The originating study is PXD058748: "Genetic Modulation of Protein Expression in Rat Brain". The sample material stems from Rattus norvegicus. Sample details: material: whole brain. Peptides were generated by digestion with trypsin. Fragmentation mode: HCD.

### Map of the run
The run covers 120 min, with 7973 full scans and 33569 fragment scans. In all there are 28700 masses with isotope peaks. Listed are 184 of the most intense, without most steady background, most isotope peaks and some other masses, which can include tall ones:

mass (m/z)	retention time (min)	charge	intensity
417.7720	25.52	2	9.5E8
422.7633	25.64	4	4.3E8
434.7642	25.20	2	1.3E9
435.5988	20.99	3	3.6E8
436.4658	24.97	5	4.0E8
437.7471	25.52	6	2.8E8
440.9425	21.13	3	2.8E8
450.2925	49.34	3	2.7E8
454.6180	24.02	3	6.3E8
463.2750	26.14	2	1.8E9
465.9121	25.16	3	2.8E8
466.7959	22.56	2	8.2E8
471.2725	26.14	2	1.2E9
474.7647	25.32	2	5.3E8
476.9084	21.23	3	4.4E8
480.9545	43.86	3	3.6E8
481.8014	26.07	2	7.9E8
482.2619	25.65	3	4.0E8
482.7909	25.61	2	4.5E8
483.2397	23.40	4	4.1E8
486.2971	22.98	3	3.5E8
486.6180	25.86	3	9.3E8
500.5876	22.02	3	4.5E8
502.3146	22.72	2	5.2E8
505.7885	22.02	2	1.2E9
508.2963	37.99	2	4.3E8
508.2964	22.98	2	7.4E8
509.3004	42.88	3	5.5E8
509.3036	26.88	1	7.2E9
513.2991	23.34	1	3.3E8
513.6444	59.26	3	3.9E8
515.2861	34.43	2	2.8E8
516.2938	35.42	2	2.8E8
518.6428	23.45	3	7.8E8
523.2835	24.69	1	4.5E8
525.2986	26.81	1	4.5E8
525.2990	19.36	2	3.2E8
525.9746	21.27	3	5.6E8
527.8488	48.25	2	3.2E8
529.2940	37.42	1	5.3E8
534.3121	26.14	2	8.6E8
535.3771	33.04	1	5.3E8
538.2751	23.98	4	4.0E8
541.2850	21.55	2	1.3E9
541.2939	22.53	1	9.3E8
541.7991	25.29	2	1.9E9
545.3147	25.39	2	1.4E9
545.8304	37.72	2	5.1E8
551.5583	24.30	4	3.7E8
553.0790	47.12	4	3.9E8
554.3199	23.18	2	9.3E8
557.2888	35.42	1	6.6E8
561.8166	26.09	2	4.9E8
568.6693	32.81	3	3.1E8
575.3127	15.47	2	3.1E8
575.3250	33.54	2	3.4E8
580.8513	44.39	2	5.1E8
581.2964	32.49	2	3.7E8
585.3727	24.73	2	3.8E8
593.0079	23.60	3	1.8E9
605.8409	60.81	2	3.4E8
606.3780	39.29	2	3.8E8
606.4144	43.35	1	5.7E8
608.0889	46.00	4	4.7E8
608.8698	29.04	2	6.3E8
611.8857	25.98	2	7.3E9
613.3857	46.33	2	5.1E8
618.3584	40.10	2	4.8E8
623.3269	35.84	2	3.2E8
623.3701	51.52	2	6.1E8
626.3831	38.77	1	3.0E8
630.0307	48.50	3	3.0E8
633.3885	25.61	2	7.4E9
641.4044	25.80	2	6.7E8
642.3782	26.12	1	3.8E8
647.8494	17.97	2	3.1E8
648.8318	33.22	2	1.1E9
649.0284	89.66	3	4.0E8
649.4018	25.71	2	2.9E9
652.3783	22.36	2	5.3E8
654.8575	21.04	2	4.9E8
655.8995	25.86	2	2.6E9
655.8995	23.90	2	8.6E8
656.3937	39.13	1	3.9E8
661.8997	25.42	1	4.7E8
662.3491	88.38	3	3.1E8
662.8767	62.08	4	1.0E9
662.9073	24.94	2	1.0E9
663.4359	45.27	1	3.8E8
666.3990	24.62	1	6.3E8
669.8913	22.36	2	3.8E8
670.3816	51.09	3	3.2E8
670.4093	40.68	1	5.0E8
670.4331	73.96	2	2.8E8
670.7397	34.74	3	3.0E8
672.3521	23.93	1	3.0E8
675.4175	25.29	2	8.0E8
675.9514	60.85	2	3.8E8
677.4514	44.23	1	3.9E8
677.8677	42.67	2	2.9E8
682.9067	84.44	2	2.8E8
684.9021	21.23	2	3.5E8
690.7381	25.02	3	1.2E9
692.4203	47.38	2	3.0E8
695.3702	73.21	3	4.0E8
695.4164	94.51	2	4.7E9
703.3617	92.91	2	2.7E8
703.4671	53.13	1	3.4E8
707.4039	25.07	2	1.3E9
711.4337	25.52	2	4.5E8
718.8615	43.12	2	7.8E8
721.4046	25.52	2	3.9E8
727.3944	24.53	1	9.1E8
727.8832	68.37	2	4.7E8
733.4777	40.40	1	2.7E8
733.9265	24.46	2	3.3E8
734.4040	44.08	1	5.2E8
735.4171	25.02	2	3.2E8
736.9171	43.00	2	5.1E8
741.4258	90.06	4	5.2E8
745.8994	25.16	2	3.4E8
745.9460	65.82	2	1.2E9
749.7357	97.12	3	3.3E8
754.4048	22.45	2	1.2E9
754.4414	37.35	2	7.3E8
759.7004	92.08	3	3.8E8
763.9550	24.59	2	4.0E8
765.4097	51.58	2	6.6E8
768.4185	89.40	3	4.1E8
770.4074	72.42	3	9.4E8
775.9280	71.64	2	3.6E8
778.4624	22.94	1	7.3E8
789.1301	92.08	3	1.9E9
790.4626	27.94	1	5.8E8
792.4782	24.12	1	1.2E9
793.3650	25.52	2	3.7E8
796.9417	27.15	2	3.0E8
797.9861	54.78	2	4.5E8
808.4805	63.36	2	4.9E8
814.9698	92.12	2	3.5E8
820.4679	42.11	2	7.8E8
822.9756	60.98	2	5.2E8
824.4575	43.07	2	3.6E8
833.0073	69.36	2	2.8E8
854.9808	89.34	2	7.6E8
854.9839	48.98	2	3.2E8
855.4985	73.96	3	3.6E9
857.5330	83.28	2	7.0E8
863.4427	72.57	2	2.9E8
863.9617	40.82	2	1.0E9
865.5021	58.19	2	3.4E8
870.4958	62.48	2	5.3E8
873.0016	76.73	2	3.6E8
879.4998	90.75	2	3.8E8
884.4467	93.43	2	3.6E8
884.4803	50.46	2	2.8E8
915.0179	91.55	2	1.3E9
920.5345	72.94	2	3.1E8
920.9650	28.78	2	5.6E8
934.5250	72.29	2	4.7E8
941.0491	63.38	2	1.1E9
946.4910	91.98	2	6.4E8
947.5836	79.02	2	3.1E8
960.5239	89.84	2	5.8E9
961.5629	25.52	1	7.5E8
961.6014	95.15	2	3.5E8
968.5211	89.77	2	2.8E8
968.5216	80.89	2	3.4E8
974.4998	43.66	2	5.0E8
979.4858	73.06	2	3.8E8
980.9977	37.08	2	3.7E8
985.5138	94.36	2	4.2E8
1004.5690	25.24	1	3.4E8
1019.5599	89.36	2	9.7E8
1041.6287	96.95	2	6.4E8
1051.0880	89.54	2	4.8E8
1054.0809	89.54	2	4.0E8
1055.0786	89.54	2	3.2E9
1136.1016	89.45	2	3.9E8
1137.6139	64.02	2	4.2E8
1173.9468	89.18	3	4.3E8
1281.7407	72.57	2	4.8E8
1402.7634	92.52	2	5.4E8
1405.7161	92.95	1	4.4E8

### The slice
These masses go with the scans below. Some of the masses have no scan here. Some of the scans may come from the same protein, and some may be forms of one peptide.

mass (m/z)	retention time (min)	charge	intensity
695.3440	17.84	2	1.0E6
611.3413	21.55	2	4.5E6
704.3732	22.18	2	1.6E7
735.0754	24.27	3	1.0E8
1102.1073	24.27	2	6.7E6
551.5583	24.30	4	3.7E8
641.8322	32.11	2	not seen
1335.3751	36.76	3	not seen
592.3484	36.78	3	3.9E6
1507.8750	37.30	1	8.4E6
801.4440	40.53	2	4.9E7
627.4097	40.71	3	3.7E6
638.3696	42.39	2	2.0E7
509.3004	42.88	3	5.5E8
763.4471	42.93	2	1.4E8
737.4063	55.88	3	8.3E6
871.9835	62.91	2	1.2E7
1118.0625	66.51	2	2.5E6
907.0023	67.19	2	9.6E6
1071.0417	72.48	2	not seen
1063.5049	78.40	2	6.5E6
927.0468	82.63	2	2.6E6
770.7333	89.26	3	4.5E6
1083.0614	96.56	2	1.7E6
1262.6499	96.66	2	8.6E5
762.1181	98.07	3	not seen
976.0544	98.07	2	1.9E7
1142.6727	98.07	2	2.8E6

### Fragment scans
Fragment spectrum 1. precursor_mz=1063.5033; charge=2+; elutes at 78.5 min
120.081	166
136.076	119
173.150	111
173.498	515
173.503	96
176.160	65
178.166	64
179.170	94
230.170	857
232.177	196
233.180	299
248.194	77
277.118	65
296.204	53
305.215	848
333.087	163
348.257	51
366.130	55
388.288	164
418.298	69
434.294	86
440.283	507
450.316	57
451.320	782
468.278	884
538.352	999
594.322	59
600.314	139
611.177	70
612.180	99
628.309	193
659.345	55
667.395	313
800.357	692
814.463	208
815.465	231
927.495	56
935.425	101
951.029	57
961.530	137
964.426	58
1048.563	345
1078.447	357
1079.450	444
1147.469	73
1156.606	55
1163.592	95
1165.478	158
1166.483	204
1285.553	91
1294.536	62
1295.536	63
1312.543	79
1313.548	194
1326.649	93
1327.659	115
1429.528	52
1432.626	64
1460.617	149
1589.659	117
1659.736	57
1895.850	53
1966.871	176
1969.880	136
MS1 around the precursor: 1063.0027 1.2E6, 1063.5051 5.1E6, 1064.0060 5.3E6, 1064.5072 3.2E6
Annotation:
120.081	immonium F
136.076	immonium Y
277.118	internal FE
305.215	whole tag
333.087	internal C[Carbamidomethyl]GD
366.130	internal YDS
434.294	y1-NH3
440.283	a1
451.320	y1
468.278	b1
538.352	y2
600.314	a2
628.309	b2
667.395	y3
800.357	b4
814.463	y4
961.530	y5
1048.563	y6
1078.447	b6
1079.450	b6 isotope
1147.469	b7-H2O
1163.592	y7
1165.478	b7
1166.483	b7 isotope
1294.536	b8-H2O
1295.536	b8-H2O isotope
1312.543	b8
1326.649	y8
1327.659	y8 isotope
Potential peptides: {"[TMTpro]-YC[Carbamidomethyl]GDYDSFFESK[TMTpro]": 0.99}
Protein: SH3 domain binding glutamate-rich protein like 2 (Sh3bgrl2, A0ABK0LV52)

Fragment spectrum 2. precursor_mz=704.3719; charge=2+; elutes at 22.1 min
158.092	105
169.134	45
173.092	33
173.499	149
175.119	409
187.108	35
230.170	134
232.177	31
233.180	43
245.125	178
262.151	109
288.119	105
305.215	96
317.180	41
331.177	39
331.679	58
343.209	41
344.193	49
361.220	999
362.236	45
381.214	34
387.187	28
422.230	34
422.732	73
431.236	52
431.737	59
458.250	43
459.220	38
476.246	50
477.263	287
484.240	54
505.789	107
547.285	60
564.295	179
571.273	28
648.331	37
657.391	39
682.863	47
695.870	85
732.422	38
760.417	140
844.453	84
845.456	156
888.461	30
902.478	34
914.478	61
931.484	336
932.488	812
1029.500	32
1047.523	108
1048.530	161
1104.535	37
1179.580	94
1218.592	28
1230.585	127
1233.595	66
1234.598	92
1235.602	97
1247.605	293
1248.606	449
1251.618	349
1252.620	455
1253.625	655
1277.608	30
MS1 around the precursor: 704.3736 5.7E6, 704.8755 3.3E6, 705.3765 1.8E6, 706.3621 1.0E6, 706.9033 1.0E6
Annotation:
158.092	y1-NH3
173.092	internal TA
175.119	y1
187.108	internal VS
245.125	y2-NH3
262.151	y2
288.119	internal TAD
305.215	whole tag
343.209	y3-H2O
344.193	y3-NH3
361.220	y3
362.236	b1
387.187	internal VTAD
422.732	y8^2+
459.220	y4-NH3
476.246	y4
477.263	b2
484.240	internal PVTAD
547.285	y5
564.295	b3
648.331	y6
732.422	a5
760.417	b5
844.453	y8
931.484	y9
1047.523	b8
Potential peptides: {"[TMTpro]-GDSPVTADVSR": 0.99}
Protein: Stromal interaction molecule 2 (Stim2, A0A8I6A6S4)

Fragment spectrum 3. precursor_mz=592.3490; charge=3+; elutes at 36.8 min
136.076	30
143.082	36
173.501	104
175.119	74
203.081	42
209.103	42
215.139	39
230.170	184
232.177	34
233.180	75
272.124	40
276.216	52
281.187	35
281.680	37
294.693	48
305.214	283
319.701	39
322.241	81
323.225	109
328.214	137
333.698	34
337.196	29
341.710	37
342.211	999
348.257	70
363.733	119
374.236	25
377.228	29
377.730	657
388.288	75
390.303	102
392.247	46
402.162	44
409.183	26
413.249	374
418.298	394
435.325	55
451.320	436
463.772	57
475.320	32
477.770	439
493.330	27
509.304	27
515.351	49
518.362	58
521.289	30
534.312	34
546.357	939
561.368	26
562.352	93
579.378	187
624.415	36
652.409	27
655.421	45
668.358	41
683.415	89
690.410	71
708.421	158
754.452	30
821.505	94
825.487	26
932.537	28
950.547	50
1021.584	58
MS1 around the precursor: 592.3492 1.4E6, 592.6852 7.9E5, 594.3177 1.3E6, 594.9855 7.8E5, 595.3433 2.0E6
Annotation:
143.082	internal AA
209.103	internal HA
272.124	internal AAE
281.680	y2-NH3^2+
305.214	whole tag
333.698	b3-NH3^2+
342.211	b3^2+
377.730	b4^2+
390.303	a1
409.183	internal HAAE
413.249	b5^2+
418.298	b1
451.320	y1
477.770	b6^2+
518.362	a2
534.312	b7^2+
546.357	b2
561.368	y2-H2O
562.352	y2-NH3
579.378	y2
655.421	a3
683.415	b3
690.410	y3-H2O
708.421	y3
754.452	b4
821.505	y4
825.487	b5
932.537	y5-H2O
950.547	y5
1021.584	y6
Potential peptides: {"[TMTpro]-LQHAAELEQK[TMTpro]": 0.99}
Protein: Inositol 1,4,5-trisphosphate-gated calcium channel ITPR2 (Itpr2, P29995)

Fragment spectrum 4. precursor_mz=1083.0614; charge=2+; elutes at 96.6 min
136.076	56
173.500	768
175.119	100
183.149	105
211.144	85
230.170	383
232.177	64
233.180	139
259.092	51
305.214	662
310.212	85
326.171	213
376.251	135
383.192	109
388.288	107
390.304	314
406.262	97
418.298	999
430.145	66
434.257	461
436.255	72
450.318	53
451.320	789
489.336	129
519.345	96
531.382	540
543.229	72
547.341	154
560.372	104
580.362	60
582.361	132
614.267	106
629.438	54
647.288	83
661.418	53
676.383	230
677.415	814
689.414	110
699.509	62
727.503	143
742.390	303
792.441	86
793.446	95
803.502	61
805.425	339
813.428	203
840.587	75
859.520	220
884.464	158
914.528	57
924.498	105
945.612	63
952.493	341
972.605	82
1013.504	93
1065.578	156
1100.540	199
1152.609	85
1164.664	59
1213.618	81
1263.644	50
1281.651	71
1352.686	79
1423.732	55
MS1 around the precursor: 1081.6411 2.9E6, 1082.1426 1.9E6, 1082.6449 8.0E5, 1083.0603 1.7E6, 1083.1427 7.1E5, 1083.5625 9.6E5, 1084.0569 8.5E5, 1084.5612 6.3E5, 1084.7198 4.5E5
Annotation:
305.214	whole tag
406.262	a1
434.257	b1
451.320	y1
519.345	a2
547.341	b2
582.361	y2
676.383	b3
742.390	y3
805.425	b4
813.428	y4
884.464	y5
924.498	a5
952.493	b5
1013.504	y6
1065.578	b6
1100.540	y7
1152.609	b7
1213.618	y8
1263.644	b8-H2O
1281.651	b8
1352.686	b9
1423.732	b10
Potential peptides: {"[TMTpro]-EIEEFLSEAAC[Carbamidomethyl]MK[TMTpro]": 0.99}
Protein: Tyrosine-protein kinase Mer (Mertk, P57097)
Probably co-isolated: [TMTpro]-ILPVLC[Carbamidomethyl]GLTVDPEK[TMTpro] (2+), giving b2 531.382, y2 580.362, y3 677.415, b4 727.503, y4 792.441, b5 840.587

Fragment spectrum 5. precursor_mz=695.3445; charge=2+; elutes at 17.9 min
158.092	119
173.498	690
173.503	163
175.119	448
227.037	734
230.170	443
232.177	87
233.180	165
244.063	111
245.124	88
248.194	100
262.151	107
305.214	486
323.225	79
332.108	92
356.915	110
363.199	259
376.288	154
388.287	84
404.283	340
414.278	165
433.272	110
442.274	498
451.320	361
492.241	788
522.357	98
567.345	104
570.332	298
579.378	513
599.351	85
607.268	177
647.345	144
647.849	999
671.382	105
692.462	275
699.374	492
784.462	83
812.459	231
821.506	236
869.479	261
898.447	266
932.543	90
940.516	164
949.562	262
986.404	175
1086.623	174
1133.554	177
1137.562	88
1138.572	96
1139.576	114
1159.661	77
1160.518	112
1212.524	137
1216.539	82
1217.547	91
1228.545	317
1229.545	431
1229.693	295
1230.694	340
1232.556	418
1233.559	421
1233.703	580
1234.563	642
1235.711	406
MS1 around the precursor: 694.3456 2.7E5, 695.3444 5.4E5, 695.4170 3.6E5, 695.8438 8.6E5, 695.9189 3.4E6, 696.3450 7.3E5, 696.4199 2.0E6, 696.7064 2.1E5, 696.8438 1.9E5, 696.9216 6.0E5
Annotation:
158.092	y1-NH3
175.119	y1
245.124	y2-NH3
262.151	y2
305.214	whole tag
363.199	y3
376.288	a1
404.283	b1
492.241	y4
567.345	b2
607.268	y5
898.447	b5
986.404	y8
Potential peptides: {"[TMTpro]-VYSEDETSR": 0.99}
Protein: Growth factor receptor-bound protein 14 (Grb14, O88900)

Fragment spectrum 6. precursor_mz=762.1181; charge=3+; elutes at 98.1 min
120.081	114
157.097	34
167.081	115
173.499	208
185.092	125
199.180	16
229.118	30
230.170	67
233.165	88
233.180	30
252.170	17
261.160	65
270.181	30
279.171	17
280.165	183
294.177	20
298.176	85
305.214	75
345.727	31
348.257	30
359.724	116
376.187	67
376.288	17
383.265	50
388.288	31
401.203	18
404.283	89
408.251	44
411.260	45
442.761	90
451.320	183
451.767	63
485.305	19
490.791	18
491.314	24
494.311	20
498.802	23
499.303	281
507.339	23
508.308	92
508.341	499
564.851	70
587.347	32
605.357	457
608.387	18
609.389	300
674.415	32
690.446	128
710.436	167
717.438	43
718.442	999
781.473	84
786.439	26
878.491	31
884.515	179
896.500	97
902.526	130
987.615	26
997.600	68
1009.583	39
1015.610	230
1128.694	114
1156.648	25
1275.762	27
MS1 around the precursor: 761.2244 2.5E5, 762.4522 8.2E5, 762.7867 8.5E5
Annotation:
120.081	immonium F
157.097	internal PS-CO
167.081	internal PS-H2O
185.092	internal PS
229.118	internal LD
233.165	internal IF-CO
261.160	internal IF
280.165	internal IPS-H2O
298.176	internal IPS
305.214	whole tag
376.187	internal FLD
376.288	a1
401.203	internal LDAT
404.283	b1
411.260	internal IPSL
451.320	y1
491.314	b2
508.341	y2
587.347	b3-H2O
605.357	b3
609.389	y3
690.446	a4
710.436	y4
718.442	b4
781.473	y5
878.491	y6-H2O
884.515	b6-H2O
896.500	y6
902.526	b6
987.615	a7
997.600	b7-H2O
1009.583	y7
1015.610	b7
1128.694	b8
1156.648	y8
1275.762	b9
Potential peptides: {"[TMTpro]-VSNIPSLIFLDATTGK[TMTpro]": 0.99}
Protein: Nucleoredoxin (Nxn, A0A8I6A4C2)

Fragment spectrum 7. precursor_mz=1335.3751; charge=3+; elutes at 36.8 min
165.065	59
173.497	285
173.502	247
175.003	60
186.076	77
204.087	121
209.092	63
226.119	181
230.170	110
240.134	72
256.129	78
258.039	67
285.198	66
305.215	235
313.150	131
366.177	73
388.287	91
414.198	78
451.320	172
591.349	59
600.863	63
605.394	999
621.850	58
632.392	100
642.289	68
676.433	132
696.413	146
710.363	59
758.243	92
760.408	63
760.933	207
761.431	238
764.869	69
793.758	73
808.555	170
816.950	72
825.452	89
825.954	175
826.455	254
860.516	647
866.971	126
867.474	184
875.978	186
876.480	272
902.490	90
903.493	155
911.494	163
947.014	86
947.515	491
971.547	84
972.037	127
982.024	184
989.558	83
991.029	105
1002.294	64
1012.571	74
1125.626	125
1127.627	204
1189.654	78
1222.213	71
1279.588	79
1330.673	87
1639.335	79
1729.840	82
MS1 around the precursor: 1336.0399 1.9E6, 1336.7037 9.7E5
Annotation:
226.119	internal PQ
240.134	internal PAA
256.129	internal ASP
305.215	whole tag
313.150	internal PQS
414.198	internal TPQS
451.320	y1
605.394	y3
676.433	y4
696.413	b8^2+
760.933	b9^2+
761.431	b9^2+ isotope
808.555	b2
825.452	b10^2+
825.954	b10^2+ isotope
826.455	b10^2+ 2nd isotope
860.516	y6
866.971	b11-H2O^2+
867.474	b11-H2O^2+ isotope
875.978	b11^2+
876.480	b11^2+ isotope
902.490	b12-H2O^2+
911.494	b12^2+
947.014	b13^2+
971.547	y7-H2O
982.024	b14-NH3^2+
989.558	y7
Potential peptides: {"[TMTpro]-AK[TMTpro]PAAQSEEETAASPAASPTPQSAQEPSAPGK[TMTpro]": 0.90}
Protein: Eukaryotic translation initiation factor 3 subunit B (Eif3b, Q4G061)

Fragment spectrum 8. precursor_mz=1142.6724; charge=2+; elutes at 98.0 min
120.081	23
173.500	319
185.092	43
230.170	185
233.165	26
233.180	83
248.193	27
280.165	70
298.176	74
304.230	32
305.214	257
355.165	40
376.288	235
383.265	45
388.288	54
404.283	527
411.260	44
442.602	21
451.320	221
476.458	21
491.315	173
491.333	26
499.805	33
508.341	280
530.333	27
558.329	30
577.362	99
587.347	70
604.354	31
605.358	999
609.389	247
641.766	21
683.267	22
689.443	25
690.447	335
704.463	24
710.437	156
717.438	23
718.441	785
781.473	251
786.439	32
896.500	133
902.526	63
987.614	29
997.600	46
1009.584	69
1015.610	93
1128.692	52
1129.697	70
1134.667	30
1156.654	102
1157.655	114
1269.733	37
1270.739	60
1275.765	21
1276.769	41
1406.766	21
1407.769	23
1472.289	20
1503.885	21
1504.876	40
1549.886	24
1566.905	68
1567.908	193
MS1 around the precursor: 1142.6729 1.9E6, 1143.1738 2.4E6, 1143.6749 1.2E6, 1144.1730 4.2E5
Same neutral mass as scan 6, in a different charge state and at about the same time. The peaks in common include that scan's y1, y2, y3, y4, y5, y6, y7 and y8.
Annotation:
120.081	immonium F
185.092	internal PS
280.165	internal IPS-H2O
298.176	internal IPS
305.214	whole tag
376.288	a1
404.283	b1
411.260	internal IPSL
451.320	y1
491.315	b2
508.341	y2
558.329	internal PSLIF
577.362	a3
587.347	b3-H2O
605.358	b3
609.389	y3
690.447	a4
710.437	y4
718.441	b4
781.473	y5
896.500	y6
902.526	b6
987.614	a7
997.600	b7-H2O
1009.584	y7
1015.610	b7
1128.692	b8
1129.697	b8 isotope
1156.654	y8
1157.655	y8 isotope
1269.733	y9
1275.765	b9
1503.885	b11
1549.886	y12-NH3
1566.905	y12
Potential peptides: {"[TMTpro]-VSNIPSLIFLDATTGK[TMTpro]": 0.99}
Protein: Nucleoredoxin (Nxn, A0A8I6A4C2)

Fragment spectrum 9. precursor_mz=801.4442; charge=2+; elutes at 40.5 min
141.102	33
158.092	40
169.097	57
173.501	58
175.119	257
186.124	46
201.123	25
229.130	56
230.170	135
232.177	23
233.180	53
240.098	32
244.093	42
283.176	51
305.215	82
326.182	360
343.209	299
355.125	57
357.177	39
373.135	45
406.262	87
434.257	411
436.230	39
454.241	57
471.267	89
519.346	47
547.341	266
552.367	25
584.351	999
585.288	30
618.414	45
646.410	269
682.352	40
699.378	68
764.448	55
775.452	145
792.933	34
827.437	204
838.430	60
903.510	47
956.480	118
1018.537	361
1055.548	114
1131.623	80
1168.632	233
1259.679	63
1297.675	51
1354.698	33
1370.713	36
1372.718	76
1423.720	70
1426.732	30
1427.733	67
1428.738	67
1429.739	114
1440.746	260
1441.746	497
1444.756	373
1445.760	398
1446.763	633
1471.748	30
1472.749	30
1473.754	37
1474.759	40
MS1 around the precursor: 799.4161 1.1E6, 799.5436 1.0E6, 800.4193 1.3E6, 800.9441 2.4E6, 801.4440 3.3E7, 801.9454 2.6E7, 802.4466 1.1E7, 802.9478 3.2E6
Annotation:
141.102	internal PA-CO
158.092	y1-NH3
169.097	internal PA
175.119	y1
229.130	y2-NH3
244.093	internal QD
305.215	whole tag
326.182	y3-NH3
343.209	y3
355.125	internal EQD-H2O
357.177	internal VEQ
373.135	internal EQD
406.262	a1
434.257	b1
454.241	y4-NH3
471.267	y4
519.346	a2
547.341	b2
584.351	y5
618.414	a3
646.410	b3
682.352	y6-NH3
699.378	y6
775.452	b4
792.933	p-NH3^2+
827.437	y7
903.510	b5
956.480	y8
1018.537	b6
1055.548	y9
1131.623	b7
1168.632	y10
1259.679	b8
Potential peptides: {"[TMTpro]-ELVEQDIQPAR": 0.99}
Protein: Neuroligin-3 (Nlgn3, Q62889)

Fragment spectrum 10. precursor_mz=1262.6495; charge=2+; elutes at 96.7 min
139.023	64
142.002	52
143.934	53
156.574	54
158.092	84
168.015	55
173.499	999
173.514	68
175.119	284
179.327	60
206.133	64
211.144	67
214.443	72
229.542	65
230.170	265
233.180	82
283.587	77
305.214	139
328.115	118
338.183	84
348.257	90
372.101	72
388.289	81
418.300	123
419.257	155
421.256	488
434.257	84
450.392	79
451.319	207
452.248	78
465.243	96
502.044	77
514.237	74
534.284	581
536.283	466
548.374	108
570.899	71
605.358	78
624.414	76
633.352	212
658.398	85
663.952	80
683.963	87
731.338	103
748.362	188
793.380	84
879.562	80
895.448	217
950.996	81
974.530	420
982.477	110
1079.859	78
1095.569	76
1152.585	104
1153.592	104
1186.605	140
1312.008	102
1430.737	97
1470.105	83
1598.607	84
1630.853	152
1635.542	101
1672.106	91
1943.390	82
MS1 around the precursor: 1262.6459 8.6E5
Annotation:
158.092	y1-NH3
175.119	y1
211.144	internal LP
305.214	whole tag
328.115	internal PDD
419.257	b1
421.256	y3
534.284	b2
536.283	y4
605.358	a3
633.352	b3
731.338	y6-NH3
748.362	y6
895.448	b5
974.530	y8
982.477	b6
1095.569	b7
1152.585	b8
1153.592	b8 isotope
1186.605	y10
Potential peptides: {"[TMTpro]-NDVFDSLGVSPDLLPDDFVR": 0.99}
Protein: SUMO-activating enzyme subunit 1 (Sae1, Q6AXQ0)

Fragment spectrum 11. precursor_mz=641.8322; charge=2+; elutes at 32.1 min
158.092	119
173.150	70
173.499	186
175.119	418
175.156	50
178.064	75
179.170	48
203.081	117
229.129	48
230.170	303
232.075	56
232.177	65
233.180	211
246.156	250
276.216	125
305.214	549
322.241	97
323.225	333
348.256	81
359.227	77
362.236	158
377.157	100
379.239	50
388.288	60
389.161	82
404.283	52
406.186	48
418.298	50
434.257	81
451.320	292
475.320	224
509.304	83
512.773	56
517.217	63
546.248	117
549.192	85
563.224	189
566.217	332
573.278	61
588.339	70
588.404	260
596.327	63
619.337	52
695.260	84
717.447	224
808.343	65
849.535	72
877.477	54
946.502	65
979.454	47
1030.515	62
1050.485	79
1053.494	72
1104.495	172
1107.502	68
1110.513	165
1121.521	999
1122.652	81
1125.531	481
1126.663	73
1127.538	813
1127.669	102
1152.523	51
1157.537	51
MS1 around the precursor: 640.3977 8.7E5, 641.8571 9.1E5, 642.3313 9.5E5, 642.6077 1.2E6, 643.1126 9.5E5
Annotation:
158.092	y1-NH3
175.119	y1
229.129	y2-NH3
246.156	y2
305.214	whole tag
362.236	b1
389.161	y3-NH3
406.186	y3
475.320	b2
549.192	y4-NH3
566.217	y4
588.404	b3
695.260	y5
717.447	b4
808.343	y6
877.477	b5
Potential peptides: {"[TMTpro]-GLLEC[Carbamidomethyl]C[Carbamidomethyl]AR": 0.99}
Protein: Myelin proteolipid protein (Plp1, P60203)

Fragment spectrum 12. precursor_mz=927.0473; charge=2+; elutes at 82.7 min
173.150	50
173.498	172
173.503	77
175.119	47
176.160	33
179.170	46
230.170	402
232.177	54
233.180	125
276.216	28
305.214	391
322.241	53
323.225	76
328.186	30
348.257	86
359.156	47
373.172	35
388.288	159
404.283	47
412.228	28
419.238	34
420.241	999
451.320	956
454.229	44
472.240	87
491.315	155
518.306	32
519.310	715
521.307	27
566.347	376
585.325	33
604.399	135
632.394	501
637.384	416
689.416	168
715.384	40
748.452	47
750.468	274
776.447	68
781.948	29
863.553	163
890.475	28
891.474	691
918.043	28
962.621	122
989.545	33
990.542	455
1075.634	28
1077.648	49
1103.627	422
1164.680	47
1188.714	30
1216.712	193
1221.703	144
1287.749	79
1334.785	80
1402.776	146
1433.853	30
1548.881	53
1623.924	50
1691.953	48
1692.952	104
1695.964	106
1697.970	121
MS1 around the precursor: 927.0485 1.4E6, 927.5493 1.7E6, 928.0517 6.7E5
Annotation:
305.214	whole tag
328.186	internal DVL
359.156	internal GSDV
373.172	internal IGSD
420.241	b1
451.320	y1
491.315	a2
519.310	b2
566.347	y2
604.399	a3
632.394	b3
637.384	y3
689.416	b4
748.452	a5
750.468	y4
776.447	b5
863.553	y5
891.474	b6
918.043	p-H2O^2+
962.621	y6
990.542	b7
1075.634	a8
1077.648	y7
1103.627	b8
1164.680	y8
1188.714	a9
1216.712	b9
1221.703	y9
1287.749	b10
1334.785	y10
1402.776	b11
1433.853	y11
Potential peptides: {"[TMTpro]-DVIGSDVLLADK[TMTpro]": 0.99}
Protein: TBC1 domain family member 25 (Tbc1d25, B1WBS1)

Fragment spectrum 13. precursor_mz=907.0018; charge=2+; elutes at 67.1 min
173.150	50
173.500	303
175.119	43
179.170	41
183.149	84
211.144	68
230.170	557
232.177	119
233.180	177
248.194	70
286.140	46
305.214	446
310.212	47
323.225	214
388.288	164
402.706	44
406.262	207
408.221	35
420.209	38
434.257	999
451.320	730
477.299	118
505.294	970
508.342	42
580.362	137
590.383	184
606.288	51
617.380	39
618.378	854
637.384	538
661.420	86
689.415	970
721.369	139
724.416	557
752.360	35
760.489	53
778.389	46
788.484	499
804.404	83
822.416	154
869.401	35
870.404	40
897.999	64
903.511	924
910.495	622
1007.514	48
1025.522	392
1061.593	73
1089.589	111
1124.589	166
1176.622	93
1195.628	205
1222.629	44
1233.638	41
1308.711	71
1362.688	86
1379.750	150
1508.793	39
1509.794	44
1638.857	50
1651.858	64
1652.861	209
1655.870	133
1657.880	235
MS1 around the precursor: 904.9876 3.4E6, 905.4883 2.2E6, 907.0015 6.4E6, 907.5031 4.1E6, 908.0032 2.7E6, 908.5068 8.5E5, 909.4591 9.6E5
Annotation:
286.140	internal AVD
305.214	whole tag
406.262	a1
434.257	b1
451.320	y1
477.299	a2
505.294	b2
580.362	y2
590.383	a3
618.378	b3
637.384	y3
661.420	a4
689.415	b4
724.416	y4
760.489	a5
788.484	b5
897.999	p-H2O^2+
903.511	b6
910.495	y5
1007.514	y6-H2O
1025.522	y6
1061.593	a7
1089.589	b7
1124.589	y7
1176.622	b8
1195.628	y8
1233.638	b9
1308.711	y9
1362.688	b10
1379.750	y10
Potential peptides: {"[TMTpro]-EALAVDWSGEK[TMTpro]": 0.99}
Protein: SUMO-activating enzyme subunit 1 (Sae1, Q6AXQ0)

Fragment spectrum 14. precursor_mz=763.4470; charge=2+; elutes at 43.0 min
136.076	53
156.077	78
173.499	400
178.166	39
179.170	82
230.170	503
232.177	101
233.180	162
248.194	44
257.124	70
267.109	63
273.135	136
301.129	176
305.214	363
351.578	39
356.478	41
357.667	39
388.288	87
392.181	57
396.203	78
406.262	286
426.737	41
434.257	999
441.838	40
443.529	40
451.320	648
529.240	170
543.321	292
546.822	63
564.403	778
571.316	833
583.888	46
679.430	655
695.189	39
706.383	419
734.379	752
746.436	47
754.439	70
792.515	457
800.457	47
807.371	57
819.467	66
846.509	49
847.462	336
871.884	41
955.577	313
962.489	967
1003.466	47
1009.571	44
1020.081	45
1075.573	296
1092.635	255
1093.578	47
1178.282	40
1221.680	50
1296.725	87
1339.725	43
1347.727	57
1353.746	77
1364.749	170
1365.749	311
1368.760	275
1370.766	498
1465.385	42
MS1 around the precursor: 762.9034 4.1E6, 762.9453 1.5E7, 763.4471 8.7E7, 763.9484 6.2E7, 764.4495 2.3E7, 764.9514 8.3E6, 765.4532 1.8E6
Annotation:
136.076	immonium Y
273.135	internal HY-CO
301.129	internal HY
305.214	whole tag
392.181	internal YID
406.262	a1
434.257	b1
451.320	y1
529.240	internal HYID
543.321	a2
546.822	y6^2+
564.403	y2
571.316	b2
679.430	y3
706.383	a3
734.379	b3
754.439	p-H2O^2+
792.515	y4
819.467	a4
847.462	b4
955.577	y5
962.489	b5
1075.573	b6
1092.635	y6
Potential peptides: {"[TMTpro]-EHYIDLK[TMTpro]": 0.99}
Protein: Nucleoside diphosphate kinase A (Nme1, Q05982)

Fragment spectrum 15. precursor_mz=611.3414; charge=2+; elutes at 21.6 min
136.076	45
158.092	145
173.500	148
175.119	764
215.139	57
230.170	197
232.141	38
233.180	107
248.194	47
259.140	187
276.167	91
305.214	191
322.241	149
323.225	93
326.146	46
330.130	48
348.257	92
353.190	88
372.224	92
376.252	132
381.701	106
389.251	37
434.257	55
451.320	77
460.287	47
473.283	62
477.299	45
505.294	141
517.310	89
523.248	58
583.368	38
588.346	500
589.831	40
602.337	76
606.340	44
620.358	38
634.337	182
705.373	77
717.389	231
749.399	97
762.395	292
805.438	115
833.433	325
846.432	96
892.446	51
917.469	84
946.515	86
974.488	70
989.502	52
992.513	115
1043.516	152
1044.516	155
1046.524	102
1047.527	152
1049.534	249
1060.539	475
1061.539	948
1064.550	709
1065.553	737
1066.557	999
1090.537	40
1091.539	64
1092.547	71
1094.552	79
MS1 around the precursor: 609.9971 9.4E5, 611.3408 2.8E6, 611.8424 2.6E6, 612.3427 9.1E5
Annotation:
158.092	y1-NH3
175.119	y1
259.140	y2-NH3
276.167	y2
305.214	whole tag
330.130	internal EEA
348.257	a1
372.224	y3-NH3
376.252	b1
389.251	y3
460.287	y4
477.299	a2
505.294	b2
517.310	y5
588.346	y6
602.337	p-H2O^2+
606.340	a3
634.337	b3
705.373	b4
717.389	y7
762.395	b5
805.438	a6
833.433	b6
846.432	y8
946.515	b7
Potential peptides: {"[TMTpro]-AEEAGALTR": 0.99}
Protein: Ribosome biogenesis protein BOP1 (Bop1, Q562C2)

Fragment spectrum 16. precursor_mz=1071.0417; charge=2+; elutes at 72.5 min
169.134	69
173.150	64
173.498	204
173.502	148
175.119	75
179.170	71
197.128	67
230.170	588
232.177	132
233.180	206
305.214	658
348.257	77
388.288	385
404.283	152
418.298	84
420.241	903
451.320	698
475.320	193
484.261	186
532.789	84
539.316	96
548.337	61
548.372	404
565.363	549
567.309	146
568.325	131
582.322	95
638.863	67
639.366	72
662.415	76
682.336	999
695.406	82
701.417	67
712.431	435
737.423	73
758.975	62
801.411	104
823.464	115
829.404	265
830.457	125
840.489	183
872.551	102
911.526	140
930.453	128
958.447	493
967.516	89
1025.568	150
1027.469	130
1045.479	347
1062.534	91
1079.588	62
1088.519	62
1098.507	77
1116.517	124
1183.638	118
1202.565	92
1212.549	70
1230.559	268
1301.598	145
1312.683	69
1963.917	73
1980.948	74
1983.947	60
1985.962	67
Annotation:
305.214	whole tag
420.241	b1
451.320	y1
539.316	a2
548.337	y2-NH3
565.363	y2
567.309	b2
682.336	b3
695.406	y3-NH3
712.431	y3
801.411	a4
823.464	y4-NH3
829.404	b4
840.489	y4
911.526	y5
930.453	a5
958.447	b5
1025.568	y6
1027.469	b6-H2O
1045.479	b6
1062.534	p-NH3^2+
1079.588	y7-NH3
1088.519	a7
1098.507	b7-H2O
1116.517	b7
1183.638	y8
1202.565	a8
1212.549	b8-H2O
1230.559	b8
1301.598	b9
1312.683	y9
Potential peptides: {"[TMTpro]-DFDFESANAQFNK[TMTpro]": 0.99}
Protein: LSM14A mRNA processing body assembly factor (Lsm14a, A0A0G2JUK2)

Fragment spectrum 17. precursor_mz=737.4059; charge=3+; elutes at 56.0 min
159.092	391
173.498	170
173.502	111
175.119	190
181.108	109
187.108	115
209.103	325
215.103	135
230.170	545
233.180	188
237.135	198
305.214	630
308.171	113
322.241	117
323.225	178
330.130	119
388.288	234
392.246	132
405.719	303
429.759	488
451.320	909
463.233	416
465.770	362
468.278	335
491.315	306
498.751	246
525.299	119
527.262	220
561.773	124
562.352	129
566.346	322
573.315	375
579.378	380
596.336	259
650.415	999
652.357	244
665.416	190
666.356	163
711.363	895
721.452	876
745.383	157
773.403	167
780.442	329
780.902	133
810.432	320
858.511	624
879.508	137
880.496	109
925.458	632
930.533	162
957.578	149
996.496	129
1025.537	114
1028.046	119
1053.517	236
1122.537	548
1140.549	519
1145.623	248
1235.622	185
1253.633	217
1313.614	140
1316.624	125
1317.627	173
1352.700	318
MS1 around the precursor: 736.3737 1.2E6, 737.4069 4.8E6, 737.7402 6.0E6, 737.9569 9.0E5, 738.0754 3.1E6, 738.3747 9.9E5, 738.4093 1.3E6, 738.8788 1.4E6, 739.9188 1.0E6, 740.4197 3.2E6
Annotation:
181.108	internal HA-CO
187.108	internal DV-CO
209.103	internal HA
215.103	internal DV
237.135	internal VH
305.214	whole tag
308.171	internal VHA
330.130	internal DVD
429.759	y5^2+
451.320	y1
468.278	b1
525.299	b2
562.352	y2-NH3
579.378	y2
596.336	b3
650.415	y3
711.363	b4
721.452	y4
745.383	b12^2+
780.902	b13^2+
810.432	b5
858.511	y5
925.458	b6
957.578	y6
996.496	b7
1053.517	b8
1122.537	b9-H2O
1140.549	b9
1235.622	b10-H2O
1253.633	b10
1352.700	b11
Potential peptides: {"[TMTpro]-YGADVDAGSIVHAAQK[TMTpro]": 0.99}
Protein: Extracellular leucine-rich repeat and fibronectin type III domain containing 2 (Elfn2, D3ZH36)

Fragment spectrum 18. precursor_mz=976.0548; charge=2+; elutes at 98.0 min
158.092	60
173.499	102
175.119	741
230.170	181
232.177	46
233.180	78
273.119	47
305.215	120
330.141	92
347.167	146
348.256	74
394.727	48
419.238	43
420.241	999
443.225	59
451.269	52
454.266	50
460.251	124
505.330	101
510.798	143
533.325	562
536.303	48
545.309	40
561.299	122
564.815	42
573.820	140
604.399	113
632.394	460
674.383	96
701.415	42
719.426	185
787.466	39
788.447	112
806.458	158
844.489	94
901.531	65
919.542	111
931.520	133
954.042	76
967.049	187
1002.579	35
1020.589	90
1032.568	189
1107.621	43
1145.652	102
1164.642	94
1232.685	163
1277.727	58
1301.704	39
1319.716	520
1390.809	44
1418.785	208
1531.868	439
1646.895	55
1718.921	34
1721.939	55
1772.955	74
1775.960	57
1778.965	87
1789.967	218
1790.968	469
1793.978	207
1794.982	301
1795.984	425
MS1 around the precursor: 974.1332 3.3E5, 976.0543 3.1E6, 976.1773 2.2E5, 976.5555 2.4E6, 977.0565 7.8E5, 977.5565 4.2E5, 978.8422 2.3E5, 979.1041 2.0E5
Annotation:
158.092	y1-NH3
175.119	y1
273.119	y2-NH3
305.215	whole tag
330.141	y3-NH3
347.167	y3
420.241	b1
443.225	y4-NH3
460.251	y4
505.330	a2
533.325	b2
561.299	y5
564.815	y11-NH3^2+
604.399	a3
632.394	b3
674.383	y6
701.415	b4-H2O
719.426	b4
787.466	y7
788.447	b5-H2O
806.458	b5
844.489	y8
901.531	b6-H2O
919.542	b6
931.520	y9
967.049	p-H2O^2+
1002.579	b7-H2O
1020.589	b7
1032.568	y10
1107.621	b8
1145.652	y11
1164.642	b9
1232.685	y12
1277.727	b10
1301.704	y13-H2O
1319.716	y13
1390.809	b11
1418.785	y14
1531.868	y15
Potential peptides: {"[TMTpro]-DLVSSLTSGLLTIGDR": 0.99}
Protein: ATP-citrate synthase (Acly, P16638)

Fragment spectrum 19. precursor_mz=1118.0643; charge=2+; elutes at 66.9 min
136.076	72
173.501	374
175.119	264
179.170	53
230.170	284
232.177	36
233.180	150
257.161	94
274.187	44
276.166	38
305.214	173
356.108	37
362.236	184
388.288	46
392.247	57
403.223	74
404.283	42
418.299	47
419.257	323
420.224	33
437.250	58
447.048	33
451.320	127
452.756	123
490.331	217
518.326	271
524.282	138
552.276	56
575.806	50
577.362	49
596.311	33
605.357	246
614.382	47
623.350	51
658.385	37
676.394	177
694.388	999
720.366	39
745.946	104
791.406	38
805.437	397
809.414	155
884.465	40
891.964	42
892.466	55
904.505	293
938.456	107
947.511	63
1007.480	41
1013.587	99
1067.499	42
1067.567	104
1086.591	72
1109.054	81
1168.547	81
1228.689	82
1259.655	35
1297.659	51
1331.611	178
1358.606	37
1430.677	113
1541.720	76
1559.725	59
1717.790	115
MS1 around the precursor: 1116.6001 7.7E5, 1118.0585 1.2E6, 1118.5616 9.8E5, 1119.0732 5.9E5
Annotation:
136.076	immonium Y
175.119	y1
257.161	y2-NH3
274.187	y2
305.214	whole tag
362.236	b1
419.257	b2
420.224	y3-NH3
437.250	y3
490.331	a3
518.326	b3
524.282	y4
577.362	a4
605.357	b4
623.350	y5
658.385	b5-H2O
676.394	b5
694.388	y6
791.406	y7-H2O
805.437	b6
809.414	y7
904.505	b7
938.456	y8
1067.499	y9
1067.567	b8
1109.054	p-H2O^2+
1168.547	y10
1297.659	b10
1331.611	y11
1430.677	y12
1541.720	b12
1559.725	y13
1717.790	y15
Potential peptides: {"[TMTpro]-GGVSAEVYTEEDAVSYVR": 0.90}
Protein: cAMP-dependent protein kinase type I-beta regulatory subunit (Prkar1b, P81377)

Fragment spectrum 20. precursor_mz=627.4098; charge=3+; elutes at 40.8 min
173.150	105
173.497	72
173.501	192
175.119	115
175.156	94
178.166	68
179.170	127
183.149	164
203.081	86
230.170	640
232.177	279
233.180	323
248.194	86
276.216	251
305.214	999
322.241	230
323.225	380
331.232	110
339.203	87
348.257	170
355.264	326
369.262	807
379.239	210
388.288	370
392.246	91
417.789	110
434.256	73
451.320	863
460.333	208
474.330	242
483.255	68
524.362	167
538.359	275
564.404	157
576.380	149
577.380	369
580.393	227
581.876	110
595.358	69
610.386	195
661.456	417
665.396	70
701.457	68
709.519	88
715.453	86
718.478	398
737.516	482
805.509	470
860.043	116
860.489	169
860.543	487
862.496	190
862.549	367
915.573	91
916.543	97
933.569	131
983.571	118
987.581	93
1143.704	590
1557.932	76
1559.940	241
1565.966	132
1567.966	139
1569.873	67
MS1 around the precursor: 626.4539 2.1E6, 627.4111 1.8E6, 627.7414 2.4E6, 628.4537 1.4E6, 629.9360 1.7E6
Annotation:
305.214	whole tag
331.232	y3^2+
339.203	internal PIQ
369.262	b1^2+
417.789	b2^2+
451.320	y1
474.330	b3^2+
483.255	internal PIQSG
538.359	b4^2+
564.404	y2
581.876	b5^2+
610.386	b6^2+
661.456	y3
701.457	y4-NH3
709.519	a1
715.453	b8^2+
718.478	y4
737.516	b1
805.509	y5
916.543	y6-NH3
933.569	y6
1143.704	y8
Potential peptides: {"[TMTpro]-K[TMTpro]PIQSGPLK[TMTpro]": 0.99}
Protein: MICOS complex subunit Mic60 (Immt, Q3KR86)

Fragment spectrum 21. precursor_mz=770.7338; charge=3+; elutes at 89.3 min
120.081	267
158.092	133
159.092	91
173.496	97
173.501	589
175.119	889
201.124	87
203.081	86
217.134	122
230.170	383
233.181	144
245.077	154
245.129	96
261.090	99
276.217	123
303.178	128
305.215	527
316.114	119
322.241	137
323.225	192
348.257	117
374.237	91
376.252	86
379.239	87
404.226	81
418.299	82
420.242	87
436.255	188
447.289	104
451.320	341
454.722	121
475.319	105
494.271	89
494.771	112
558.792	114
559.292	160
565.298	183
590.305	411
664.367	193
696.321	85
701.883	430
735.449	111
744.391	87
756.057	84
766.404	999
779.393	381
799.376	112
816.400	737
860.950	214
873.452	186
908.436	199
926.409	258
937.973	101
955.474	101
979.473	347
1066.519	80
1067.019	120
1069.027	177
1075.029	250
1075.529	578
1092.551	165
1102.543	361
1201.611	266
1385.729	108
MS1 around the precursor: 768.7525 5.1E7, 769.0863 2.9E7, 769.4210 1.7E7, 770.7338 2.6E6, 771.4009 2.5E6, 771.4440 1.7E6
Annotation:
120.081	immonium F
158.092	y1-NH3
159.092	immonium W
175.119	y1
245.077	internal DE
303.178	y2
305.215	whole tag
316.114	internal DEA
404.226	y3
436.255	b1
565.298	b2
590.305	y4
664.367	b3
701.883	y11^2+
766.404	y12^2+
779.393	b4
799.376	y6-NH3
816.400	y6
860.950	b12^2+
873.452	y14^2+
908.436	b5
937.973	y15^2+
955.474	y7-NH3
979.473	b6
1092.551	b7
1102.543	y8-NH3
1201.611	y9-NH3
1385.729	y11-NH3
Potential peptides: {"[TMTpro]-MEVDEALVFRPEWTQR": 0.99}
Protein: RCG25289 (Epm2aip1, A6I3J2)

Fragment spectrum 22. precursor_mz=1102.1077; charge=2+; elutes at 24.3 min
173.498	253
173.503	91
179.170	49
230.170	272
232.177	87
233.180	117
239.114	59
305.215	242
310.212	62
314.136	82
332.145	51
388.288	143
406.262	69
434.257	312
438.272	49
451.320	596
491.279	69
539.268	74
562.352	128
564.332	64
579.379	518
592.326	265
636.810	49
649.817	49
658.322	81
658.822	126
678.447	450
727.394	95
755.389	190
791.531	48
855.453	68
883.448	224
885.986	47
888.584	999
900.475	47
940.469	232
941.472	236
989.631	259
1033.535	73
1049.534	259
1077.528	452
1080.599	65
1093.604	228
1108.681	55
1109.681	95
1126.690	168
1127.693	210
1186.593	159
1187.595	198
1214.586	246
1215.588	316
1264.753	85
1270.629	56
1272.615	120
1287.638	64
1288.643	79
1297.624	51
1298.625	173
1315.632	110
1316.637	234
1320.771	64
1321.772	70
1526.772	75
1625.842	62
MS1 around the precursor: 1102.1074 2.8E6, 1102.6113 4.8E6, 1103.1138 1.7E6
Annotation:
239.114	internal HT
305.215	whole tag
310.212	internal PIV
332.145	internal GHH
406.262	a1
434.257	b1
438.272	internal PIVQ
451.320	y1
491.279	b2
539.268	b7^2+
562.352	y2-NH3
564.332	a3
579.379	y2
592.326	b3
658.322	b9^2+
658.822	b9^2+ isotope
678.447	y3
727.394	a4
755.389	b4
791.531	y4
855.453	a5
883.448	b5
888.584	y5
940.469	b6
941.472	b6 isotope
989.631	y6
1049.534	a7
1077.528	b7
1093.604	p-NH3^2+
1108.681	y7-H2O
1126.690	y7
1127.693	y7 isotope
1186.593	a8
1187.595	a8 isotope
1214.586	b8
1215.588	b8 isotope
1287.638	a9
1288.643	a9 isotope
1297.624	b9-H2O
1315.632	b9
1320.771	y9
1321.772	y9 isotope
Potential peptides: {"[TMTpro]-EGTYQGHHTPIVQK[TMTpro]": 0.99}
Protein: Cytochrome c oxidase subunit 3 (Mt-co3, P05505)

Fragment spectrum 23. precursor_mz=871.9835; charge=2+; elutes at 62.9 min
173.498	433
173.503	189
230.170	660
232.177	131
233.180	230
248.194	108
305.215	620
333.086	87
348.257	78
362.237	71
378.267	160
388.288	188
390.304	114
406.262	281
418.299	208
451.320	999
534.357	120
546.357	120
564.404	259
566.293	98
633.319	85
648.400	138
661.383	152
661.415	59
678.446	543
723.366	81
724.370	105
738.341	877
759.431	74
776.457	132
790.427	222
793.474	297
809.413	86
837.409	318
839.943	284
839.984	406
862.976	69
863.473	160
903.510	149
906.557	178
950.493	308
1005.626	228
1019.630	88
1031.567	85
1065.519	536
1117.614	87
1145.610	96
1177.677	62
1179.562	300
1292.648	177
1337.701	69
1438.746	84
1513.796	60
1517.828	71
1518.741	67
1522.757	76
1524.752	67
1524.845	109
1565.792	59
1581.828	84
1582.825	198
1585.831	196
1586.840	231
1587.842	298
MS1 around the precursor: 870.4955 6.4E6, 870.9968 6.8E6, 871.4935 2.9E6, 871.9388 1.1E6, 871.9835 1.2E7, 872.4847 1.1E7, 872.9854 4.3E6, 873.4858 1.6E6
Annotation:
305.215	whole tag
333.086	internal C[Carbamidomethyl]GD
378.267	a1
406.262	b1
451.320	y1
564.404	y2
566.293	b2
661.415	y3-NH3
678.446	y3
738.341	b4
793.474	y4
809.413	a5
837.409	b5
862.976	p-H2O^2+
863.473	p-NH3^2+
906.557	y5
950.493	b6
1005.626	y6
1065.519	b7
1177.677	y8
1179.562	b8
1292.648	b9
1337.701	y9
Potential peptides: {"[TMTpro]-TC[Carbamidomethyl]GDVLDNLK[TMTpro]": 0.99}
Protein: Spermine synthase (Sms, Q3MIE9)

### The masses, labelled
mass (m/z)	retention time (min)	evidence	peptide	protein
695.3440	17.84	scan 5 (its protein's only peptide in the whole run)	[TMTpro]-VYSEDETSR	Grb14 (rests on one peptide)
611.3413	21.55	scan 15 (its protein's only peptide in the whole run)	[TMTpro]-AEEAGALTR	Bop1 (rests on one peptide)
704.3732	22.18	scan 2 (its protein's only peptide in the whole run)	[TMTpro]-GDSPVTADVSR	Stim2 (rests on one peptide)
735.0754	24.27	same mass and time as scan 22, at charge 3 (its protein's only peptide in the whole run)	[TMTpro]-EGTYQGHHTPIVQK[TMTpro]	Mt-co3 (rests on one peptide)
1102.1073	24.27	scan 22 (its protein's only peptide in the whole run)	[TMTpro]-EGTYQGHHTPIVQK[TMTpro]	Mt-co3 (rests on one peptide)
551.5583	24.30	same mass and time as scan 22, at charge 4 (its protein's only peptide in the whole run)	[TMTpro]-EGTYQGHHTPIVQK[TMTpro]	Mt-co3 (rests on one peptide)
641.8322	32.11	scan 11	[TMTpro]-GLLEC[Carbamidomethyl]C[Carbamidomethyl]AR	Plp1
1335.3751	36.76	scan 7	[TMTpro]-AK[TMTpro]PAAQSEEETAASPAASPTPQSAQEPSAPGK[TMTpro]	Eif3b
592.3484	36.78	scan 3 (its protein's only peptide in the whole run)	[TMTpro]-LQHAAELEQK[TMTpro]	Itpr2 (rests on one peptide)
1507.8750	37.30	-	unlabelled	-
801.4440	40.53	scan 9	[TMTpro]-ELVEQDIQPAR	Nlgn3
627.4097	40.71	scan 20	[TMTpro]-K[TMTpro]PIQSGPLK[TMTpro]	Immt
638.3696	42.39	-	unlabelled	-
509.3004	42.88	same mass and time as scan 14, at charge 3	[TMTpro]-EHYIDLK[TMTpro]	Nme1
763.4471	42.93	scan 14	[TMTpro]-EHYIDLK[TMTpro]	Nme1
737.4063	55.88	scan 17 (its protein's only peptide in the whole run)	[TMTpro]-YGADVDAGSIVHAAQK[TMTpro]	Elfn2 (rests on one peptide)
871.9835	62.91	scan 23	[TMTpro]-TC[Carbamidomethyl]GDVLDNLK[TMTpro]	Sms
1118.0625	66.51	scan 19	[TMTpro]-GGVSAEVYTEEDAVSYVR	Prkar1b
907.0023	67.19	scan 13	[TMTpro]-EALAVDWSGEK[TMTpro]	Sae1
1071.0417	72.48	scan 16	[TMTpro]-DFDFESANAQFNK[TMTpro]	Lsm14a
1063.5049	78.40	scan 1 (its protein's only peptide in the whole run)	[TMTpro]-YC[Carbamidomethyl]GDYDSFFESK[TMTpro]	Sh3bgrl2 (rests on one peptide)
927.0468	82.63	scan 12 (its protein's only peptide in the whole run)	[TMTpro]-DVIGSDVLLADK[TMTpro]	Tbc1d25 (rests on one peptide)
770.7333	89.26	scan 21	[TMTpro]-MEVDEALVFRPEWTQR	Epm2aip1
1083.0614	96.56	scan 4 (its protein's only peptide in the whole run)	[TMTpro]-EIEEFLSEAAC[Carbamidomethyl]MK[TMTpro]	Mertk (rests on one peptide)
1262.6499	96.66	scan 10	[TMTpro]-NDVFDSLGVSPDLLPDDFVR	Sae1
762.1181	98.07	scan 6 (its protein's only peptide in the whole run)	[TMTpro]-VSNIPSLIFLDATTGK[TMTpro]	Nxn (rests on one peptide)
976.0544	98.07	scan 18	[TMTpro]-DLVSSLTSGLLTIGDR	Acly
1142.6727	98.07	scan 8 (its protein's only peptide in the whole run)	[TMTpro]-VSNIPSLIFLDATTGK[TMTpro]	Nxn (rests on one peptide)

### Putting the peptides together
- Scans 10 and 13: 2 peptides of SUMO-activating enzyme subunit 1 (Sae1, Q6AXQ0). These scans cover residues 221-231 and 277-296 of its 349 residues.